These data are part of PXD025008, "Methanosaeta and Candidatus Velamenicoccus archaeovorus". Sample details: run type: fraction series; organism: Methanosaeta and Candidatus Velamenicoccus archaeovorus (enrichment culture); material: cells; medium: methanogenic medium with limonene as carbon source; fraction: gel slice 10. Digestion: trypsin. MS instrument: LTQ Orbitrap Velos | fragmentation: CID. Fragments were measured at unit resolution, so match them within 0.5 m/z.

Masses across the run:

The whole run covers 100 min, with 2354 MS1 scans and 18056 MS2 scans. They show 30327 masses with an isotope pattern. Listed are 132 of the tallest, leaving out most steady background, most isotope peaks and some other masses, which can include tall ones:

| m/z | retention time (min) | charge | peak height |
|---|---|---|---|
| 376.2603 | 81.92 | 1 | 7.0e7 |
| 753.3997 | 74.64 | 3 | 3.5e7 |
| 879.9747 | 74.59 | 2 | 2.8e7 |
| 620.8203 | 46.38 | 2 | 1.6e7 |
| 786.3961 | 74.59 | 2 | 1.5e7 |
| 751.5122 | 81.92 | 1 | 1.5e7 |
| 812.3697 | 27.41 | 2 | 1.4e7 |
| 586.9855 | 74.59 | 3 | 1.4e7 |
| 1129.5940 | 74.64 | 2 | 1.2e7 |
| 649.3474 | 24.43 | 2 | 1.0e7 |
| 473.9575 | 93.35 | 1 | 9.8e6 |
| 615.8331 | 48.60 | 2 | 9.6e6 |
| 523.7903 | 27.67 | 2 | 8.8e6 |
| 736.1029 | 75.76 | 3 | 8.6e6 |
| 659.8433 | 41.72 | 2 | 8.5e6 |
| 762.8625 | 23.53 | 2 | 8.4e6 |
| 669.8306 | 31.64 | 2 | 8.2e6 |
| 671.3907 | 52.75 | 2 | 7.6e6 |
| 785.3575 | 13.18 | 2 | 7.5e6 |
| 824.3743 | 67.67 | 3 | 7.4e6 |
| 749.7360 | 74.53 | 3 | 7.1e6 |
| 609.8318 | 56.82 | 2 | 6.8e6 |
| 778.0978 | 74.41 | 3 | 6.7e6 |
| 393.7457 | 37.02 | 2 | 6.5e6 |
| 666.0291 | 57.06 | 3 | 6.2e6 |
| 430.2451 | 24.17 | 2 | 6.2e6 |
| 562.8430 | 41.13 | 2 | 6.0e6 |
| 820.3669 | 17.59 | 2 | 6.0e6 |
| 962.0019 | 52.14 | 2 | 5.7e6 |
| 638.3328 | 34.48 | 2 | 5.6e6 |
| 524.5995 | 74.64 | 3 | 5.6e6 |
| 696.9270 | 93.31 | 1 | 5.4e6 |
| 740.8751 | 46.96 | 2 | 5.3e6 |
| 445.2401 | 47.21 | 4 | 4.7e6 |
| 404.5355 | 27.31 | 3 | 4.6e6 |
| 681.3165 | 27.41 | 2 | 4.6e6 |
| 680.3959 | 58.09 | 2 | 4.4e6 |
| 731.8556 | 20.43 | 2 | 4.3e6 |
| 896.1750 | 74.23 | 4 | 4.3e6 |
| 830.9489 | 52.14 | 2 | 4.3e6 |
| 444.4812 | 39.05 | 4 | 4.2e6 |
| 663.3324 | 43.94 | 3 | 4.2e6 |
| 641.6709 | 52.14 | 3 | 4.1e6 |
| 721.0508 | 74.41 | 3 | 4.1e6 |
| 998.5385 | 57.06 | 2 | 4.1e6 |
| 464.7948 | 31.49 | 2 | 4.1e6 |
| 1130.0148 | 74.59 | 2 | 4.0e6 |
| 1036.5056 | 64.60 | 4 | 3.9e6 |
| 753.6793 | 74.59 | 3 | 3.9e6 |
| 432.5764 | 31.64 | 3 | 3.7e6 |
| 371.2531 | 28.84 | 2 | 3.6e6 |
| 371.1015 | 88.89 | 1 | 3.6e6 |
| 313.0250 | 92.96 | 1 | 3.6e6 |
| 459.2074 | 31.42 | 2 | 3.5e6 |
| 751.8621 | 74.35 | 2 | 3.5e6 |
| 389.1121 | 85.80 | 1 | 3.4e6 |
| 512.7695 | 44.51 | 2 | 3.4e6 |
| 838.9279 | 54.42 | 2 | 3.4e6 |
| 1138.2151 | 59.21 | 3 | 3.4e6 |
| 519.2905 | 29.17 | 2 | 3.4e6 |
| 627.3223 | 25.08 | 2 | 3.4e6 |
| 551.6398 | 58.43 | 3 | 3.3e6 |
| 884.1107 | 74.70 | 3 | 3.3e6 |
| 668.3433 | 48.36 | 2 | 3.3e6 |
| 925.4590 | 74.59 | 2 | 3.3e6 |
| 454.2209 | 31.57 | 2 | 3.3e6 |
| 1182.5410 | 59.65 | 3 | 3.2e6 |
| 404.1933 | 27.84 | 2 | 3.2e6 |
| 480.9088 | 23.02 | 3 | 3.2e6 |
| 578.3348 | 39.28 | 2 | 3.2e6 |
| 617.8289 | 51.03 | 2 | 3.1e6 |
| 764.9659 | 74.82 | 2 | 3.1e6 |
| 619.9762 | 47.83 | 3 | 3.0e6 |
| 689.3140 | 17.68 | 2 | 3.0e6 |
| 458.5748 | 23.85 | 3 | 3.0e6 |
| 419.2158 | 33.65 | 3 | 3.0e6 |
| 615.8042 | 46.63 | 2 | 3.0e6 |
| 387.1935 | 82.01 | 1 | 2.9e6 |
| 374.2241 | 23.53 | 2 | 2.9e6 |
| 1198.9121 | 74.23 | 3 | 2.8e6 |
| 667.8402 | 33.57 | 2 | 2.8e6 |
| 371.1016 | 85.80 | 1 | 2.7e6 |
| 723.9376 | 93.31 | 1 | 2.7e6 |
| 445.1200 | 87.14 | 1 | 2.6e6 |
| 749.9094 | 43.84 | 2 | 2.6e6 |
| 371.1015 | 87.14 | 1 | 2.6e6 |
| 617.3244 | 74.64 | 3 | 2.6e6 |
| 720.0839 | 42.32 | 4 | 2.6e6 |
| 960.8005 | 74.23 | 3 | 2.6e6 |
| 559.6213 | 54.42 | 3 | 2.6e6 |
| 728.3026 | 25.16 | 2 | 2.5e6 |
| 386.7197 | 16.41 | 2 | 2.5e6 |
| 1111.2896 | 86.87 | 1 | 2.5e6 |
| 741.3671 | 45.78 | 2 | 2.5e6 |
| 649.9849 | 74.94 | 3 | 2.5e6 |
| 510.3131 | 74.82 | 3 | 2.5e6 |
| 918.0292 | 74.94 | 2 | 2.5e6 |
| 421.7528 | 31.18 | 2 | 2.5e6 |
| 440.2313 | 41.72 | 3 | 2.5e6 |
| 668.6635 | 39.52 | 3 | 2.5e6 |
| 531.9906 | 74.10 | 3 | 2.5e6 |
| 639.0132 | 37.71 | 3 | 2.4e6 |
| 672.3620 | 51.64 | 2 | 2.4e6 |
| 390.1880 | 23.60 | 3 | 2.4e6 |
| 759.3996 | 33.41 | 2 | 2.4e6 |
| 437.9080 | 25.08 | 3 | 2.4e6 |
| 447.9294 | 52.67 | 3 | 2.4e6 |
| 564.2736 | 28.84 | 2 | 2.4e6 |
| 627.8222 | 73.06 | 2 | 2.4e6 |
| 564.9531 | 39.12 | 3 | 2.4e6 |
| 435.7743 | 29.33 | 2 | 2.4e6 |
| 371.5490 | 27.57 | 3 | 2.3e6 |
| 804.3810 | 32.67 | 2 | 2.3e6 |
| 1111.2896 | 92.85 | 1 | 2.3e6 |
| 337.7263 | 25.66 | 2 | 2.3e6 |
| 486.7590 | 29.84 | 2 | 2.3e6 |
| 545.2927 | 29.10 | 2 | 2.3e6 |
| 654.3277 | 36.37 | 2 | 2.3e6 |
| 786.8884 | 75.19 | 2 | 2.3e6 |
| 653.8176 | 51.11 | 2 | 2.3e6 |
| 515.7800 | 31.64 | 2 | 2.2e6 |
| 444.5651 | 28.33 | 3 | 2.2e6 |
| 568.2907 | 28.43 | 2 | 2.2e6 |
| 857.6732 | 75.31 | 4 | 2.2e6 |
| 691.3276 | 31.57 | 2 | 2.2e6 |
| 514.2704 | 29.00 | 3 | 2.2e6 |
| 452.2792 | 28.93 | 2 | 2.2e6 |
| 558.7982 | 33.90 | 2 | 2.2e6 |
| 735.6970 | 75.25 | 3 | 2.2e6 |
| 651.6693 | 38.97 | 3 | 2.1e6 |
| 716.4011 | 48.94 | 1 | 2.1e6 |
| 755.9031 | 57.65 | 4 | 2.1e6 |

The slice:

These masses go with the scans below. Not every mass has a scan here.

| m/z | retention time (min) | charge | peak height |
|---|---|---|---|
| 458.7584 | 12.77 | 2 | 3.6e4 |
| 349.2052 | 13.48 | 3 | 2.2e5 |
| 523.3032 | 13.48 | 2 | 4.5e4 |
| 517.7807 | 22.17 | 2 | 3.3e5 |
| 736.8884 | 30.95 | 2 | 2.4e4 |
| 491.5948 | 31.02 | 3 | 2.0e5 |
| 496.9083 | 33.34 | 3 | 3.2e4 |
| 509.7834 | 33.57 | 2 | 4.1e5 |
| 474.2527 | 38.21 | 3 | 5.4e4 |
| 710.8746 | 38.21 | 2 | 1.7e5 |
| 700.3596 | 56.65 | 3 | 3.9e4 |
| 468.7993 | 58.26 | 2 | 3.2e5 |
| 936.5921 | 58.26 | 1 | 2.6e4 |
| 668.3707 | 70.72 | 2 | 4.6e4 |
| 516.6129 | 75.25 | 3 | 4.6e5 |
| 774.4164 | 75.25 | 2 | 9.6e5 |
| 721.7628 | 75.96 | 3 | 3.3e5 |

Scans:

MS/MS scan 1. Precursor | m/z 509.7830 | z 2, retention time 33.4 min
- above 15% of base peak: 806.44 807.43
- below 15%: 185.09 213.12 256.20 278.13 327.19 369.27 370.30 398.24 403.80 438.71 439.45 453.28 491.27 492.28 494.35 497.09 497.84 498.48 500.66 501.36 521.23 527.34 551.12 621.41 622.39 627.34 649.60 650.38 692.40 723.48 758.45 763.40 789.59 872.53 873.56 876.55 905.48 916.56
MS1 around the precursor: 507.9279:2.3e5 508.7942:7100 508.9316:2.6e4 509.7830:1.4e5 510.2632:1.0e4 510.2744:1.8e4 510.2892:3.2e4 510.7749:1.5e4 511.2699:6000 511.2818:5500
Assignments: {"185.09": "a2", "213.12": "b2", "278.13": "y2", "327.19": "b3", "398.24": "b4", "403.80": "y7^2", "492.28": "y4", "500.66": "parent-H2O^2", "621.41": "y5", "622.39": "y5 M+1", "692.40": "y6", "806.44": "y7", "807.43": "y7 M+1", "872.53": "b8", "873.56": "b8 M+1", "905.48": "y8"}
Peptide: LVNAETIMK (firm)

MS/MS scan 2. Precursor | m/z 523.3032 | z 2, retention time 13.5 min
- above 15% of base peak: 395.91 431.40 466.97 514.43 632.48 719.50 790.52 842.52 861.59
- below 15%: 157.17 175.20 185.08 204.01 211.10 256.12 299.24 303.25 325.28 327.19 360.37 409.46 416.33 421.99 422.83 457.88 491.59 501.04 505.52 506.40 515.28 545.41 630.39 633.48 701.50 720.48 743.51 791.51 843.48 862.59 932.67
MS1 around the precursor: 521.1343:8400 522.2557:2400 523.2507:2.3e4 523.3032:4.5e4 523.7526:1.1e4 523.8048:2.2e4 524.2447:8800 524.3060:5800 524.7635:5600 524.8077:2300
Assignments: {"175.20": "y1", "185.08": "b2", "256.12": "b3", "299.24": "a4", "303.25": "y2", "327.19": "b4", "360.37": "y6^2", "395.91": "y7^2", "416.33": "y3", "431.40": "y8^2", "466.97": "y9^2", "514.43": "parent-H2O^2", "545.41": "y4", "630.39": "b7", "632.48": "y5", "633.48": "y5 M+1", "701.50": "y6-H2O", "719.50": "y6", "720.48": "y6 M+1", "743.51": "b8", "790.52": "y7", "791.51": "y7 M+1", "861.59": "y8", "862.59": "y8 M+1", "932.67": "y9"}
Peptide: LAAASSEIKR (firm)

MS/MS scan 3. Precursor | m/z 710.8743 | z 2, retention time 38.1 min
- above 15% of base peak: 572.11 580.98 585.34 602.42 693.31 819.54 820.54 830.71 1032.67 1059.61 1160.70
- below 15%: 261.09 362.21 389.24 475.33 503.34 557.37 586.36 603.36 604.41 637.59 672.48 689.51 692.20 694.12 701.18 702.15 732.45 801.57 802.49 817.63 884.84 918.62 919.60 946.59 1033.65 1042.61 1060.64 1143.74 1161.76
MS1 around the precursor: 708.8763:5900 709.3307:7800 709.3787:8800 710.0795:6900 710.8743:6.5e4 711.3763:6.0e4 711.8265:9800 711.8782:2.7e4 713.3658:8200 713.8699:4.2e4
Assignments: {"362.21": "y3", "389.24": "b3", "475.33": "y4", "503.34": "b4", "572.11": "y10-H2O^2", "580.98": "y10^2", "585.34": "b5-NH3", "602.42": "b5", "603.36": "b5 M+1", "604.41": "y5", "637.59": "y11^2", "672.48": "b6-NH3", "689.51": "b6", "702.15": "parent-H2O^2", "732.45": "y6", "801.57": "y7-H2O", "802.49": "y7-NH3", "817.63": "b7", "819.54": "y7", "820.54": "y7 M+1", "918.62": "y8", "919.60": "y8 M+1", "946.59": "b8", "1032.67": "y9", "1033.65": "y9 M+1", "1042.61": "b9-NH3", "1059.61": "b9", "1060.64": "b9 M+1", "1160.70": "y10 or b10"}
Peptide: FIQNVSQELTNK (firm)

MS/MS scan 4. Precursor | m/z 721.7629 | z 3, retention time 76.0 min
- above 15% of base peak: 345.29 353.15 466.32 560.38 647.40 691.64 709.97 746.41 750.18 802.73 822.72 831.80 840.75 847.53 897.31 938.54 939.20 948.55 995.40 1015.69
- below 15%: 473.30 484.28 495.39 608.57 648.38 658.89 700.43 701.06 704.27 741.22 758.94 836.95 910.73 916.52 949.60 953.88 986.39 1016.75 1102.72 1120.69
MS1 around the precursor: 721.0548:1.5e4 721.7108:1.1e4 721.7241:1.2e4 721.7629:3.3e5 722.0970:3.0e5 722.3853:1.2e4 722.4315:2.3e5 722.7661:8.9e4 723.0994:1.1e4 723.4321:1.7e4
Assignments: {"345.29": "y3", "353.15": "b3-H2O", "466.32": "b4-H2O", "473.30": "y4", "484.28": "b4", "495.39": "b9^2", "560.38": "y5", "608.57": "b11^2", "647.40": "y6", "648.38": "y6 M+1", "658.89": "b12^2", "700.43": "b13-H2O^2", "746.41": "y7", "750.18": "b14-H2O^2", "758.94": "b14^2", "802.73": "b15^2", "836.95": "b16-H2O^2", "840.75": "y16^2", "847.53": "y8", "897.31": "y17^2", "938.54": "b18^2", "948.55": "y9", "949.60": "y9 M+1", "953.88": "y18^2", "995.40": "b19^2", "1102.72": "b10"}
Peptide: EQILPLPVVLITTVSSQGIR (firm)

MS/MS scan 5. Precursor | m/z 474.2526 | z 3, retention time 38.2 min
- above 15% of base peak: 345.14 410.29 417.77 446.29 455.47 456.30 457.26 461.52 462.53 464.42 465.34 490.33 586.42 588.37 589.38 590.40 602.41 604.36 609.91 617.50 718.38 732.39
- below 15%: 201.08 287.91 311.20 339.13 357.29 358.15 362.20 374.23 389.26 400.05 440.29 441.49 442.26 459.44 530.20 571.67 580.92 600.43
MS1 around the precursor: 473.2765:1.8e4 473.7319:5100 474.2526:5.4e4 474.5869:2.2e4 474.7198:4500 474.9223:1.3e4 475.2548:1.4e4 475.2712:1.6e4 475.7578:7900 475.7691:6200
The same neutral mass as scan 3, at another charge and at about the same time. The peaks in common include scan 3's b3, b5, y3, y5 and y6.
Assignments: {"345.14": "b6^2 or y3-NH3", "362.20": "y3", "389.26": "b3", "410.29": "y7^2", "530.20": "b9^2", "580.92": "y10^2 or b10^2", "602.41": "b5", "604.36": "y5", "732.39": "y6"}
Peptide: FIQNVSQELTNK (firm)

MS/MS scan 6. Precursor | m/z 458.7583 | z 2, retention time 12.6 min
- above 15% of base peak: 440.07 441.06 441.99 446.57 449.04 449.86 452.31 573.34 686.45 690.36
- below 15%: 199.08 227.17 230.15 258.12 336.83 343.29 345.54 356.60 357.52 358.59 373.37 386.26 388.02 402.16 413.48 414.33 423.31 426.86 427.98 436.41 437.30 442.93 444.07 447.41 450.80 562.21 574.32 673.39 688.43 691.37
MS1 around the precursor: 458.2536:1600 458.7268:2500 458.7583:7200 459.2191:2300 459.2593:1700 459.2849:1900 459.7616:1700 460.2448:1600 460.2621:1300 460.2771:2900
Assignments: nothing assigned
Peptide: none found

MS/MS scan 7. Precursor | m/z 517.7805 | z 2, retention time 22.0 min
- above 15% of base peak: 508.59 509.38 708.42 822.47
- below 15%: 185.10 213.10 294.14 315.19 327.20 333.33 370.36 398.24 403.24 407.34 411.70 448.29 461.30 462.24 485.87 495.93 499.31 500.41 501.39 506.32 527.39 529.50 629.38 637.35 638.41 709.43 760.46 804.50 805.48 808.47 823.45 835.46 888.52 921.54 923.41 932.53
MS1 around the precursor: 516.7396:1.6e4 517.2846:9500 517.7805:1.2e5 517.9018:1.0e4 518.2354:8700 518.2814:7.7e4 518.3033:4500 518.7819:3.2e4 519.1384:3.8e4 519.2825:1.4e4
Compared with scan 1, this peptide measures about 15.99 Da heavier. Shared peaks include scan 1's b2, b3 and b4. Shifted by that mass: scan 1's b8 to 888.52, y2 to 294.14, y5 to 637.35, y6 to 708.42, y7 to 822.47.
Assignments: {"185.10": "a2", "213.10": "b2", "294.14": "y2", "327.20": "b3", "398.24": "b4", "407.34": "y3", "411.70": "y7^2", "461.30": "y8^2", "499.31": "a5", "508.59": "parent-H2O^2", "527.39": "b5", "637.35": "y5", "638.41": "y5 M+1", "708.42": "y6", "709.43": "y6 M+1", "822.47": "y7", "823.45": "y7 M+1", "888.52": "b8", "921.54": "y8"}
Peptide: LVNAETIM(ox)K (firm)

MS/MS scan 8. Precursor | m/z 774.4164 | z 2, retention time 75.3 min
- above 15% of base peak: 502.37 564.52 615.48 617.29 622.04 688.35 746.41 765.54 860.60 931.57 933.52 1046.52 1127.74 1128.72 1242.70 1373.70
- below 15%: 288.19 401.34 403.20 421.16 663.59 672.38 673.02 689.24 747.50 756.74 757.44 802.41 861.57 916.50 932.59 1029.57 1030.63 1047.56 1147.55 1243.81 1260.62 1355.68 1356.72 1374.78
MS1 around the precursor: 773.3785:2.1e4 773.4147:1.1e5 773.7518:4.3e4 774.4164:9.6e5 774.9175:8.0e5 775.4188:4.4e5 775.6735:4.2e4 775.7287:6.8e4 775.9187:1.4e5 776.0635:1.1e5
Assignments: {"288.19": "y2 or b3-H2O", "401.34": "y3", "403.20": "b4-H2O", "421.16": "b4", "502.37": "y4", "564.52": "y10^2", "615.48": "y5", "617.29": "b6", "622.04": "y11^2", "663.59": "y12-H2O^2", "672.38": "y12^2", "688.35": "b7", "689.24": "b7 M+1", "746.41": "y6", "747.50": "y6 M+1", "765.54": "parent-H2O^2", "802.41": "b8", "860.60": "y7", "861.57": "y7 M+1", "916.50": "b9-NH3", "931.57": "y8", "932.59": "y8 M+1", "933.52": "b9", "1029.57": "b10-NH3", "1030.63": "y9", "1046.52": "b10", "1047.56": "b10 M+1", "1127.74": "y10", "1128.72": "y10 M+1", "1147.55": "b11", "1242.70": "y11", "1243.81": "y11 M+1", "1260.62": "b12", "1355.68": "b13-H2O", "1356.72": "b13-NH3", "1373.70": "b13", "1374.78": "b13 M+1"}
Peptide: GFTDPVANMLTLIR (firm)

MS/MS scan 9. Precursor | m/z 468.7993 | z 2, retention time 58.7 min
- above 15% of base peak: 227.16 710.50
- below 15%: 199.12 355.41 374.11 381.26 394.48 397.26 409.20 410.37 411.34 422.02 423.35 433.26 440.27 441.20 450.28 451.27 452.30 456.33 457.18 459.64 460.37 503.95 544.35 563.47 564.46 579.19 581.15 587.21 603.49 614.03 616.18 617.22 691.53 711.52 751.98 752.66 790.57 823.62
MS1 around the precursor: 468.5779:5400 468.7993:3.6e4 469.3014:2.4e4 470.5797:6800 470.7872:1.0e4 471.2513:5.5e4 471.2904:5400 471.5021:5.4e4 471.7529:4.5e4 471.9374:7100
Assignments: {"199.12": "a2", "227.16": "b2", "563.47": "y5", "564.46": "y5 M+1", "603.49": "b5-NH3", "710.50": "y6", "711.52": "y6 M+1", "823.62": "y7"}
Peptide: IIFFVAVK (firm)

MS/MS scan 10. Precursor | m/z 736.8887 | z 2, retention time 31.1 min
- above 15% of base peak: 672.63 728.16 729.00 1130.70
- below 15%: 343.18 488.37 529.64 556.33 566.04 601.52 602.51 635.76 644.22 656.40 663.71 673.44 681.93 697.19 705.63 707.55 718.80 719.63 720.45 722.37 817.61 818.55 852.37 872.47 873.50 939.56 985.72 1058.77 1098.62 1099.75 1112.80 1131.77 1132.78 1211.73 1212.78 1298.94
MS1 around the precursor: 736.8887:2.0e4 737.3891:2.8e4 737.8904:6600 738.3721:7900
Assignments: {"343.18": "b3", "488.37": "y4", "566.04": "y10^2", "601.52": "y5", "602.51": "y5 M+1", "656.40": "b6", "672.63": "y12^2", "728.16": "parent-H2O^2", "817.61": "y7", "818.55": "y7 M+1", "872.47": "b8", "873.50": "b8 M+1", "1098.62": "b10", "1099.75": "b10 M+1", "1112.80": "y10-H2O", "1130.70": "y10", "1131.77": "y10 M+1", "1211.73": "b11", "1212.78": "b11 M+1"}
Peptide: EGRPSESEILISR (firm)

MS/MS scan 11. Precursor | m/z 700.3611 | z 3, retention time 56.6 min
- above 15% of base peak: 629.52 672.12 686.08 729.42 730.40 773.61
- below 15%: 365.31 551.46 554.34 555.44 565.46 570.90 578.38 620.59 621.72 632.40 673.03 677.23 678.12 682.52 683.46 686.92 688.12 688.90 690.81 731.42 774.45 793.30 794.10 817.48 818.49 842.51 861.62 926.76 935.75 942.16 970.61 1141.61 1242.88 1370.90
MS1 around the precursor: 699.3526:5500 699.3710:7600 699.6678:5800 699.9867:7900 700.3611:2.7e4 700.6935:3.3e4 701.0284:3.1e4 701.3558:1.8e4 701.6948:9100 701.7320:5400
Assignments: {"365.31": "y7^2", "554.34": "b5", "555.44": "b5 M+1", "565.46": "b10^2", "629.52": "b11^2", "632.40": "y6", "677.23": "b12-H2O^2 or b12-NH3^2", "686.08": "b12^2", "729.42": "y7", "730.40": "y7 M+1", "773.61": "y14^2", "842.51": "y8", "935.75": "y17^2", "970.61": "y9", "1370.90": "b12"}
Peptide: TKNPIPFEMAQIPGPEMAK (good)

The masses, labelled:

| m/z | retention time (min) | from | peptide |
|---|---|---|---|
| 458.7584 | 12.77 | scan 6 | unlabelled |
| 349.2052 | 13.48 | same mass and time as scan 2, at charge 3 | LAAASSEIKR |
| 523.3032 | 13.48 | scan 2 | LAAASSEIKR |
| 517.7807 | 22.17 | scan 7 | LVNAETIM(ox)K |
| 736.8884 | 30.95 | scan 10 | EGRPSESEILISR |
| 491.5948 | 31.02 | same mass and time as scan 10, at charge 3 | EGRPSESEILISR |
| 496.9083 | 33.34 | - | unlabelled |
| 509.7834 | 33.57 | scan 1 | LVNAETIMK |
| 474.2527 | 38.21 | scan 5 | FIQNVSQELTNK |
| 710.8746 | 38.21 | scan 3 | FIQNVSQELTNK |
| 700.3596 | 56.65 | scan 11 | TKNPIPFEMAQIPGPEMAK |
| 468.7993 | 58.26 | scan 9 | IIFFVAVK |
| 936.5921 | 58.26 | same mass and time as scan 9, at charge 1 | IIFFVAVK |
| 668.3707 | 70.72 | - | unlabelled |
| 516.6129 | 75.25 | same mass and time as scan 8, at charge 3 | GFTDPVANMLTLIR |
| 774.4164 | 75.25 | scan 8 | GFTDPVANMLTLIR |
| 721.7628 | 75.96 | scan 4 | EQILPLPVVLITTVSSQGIR |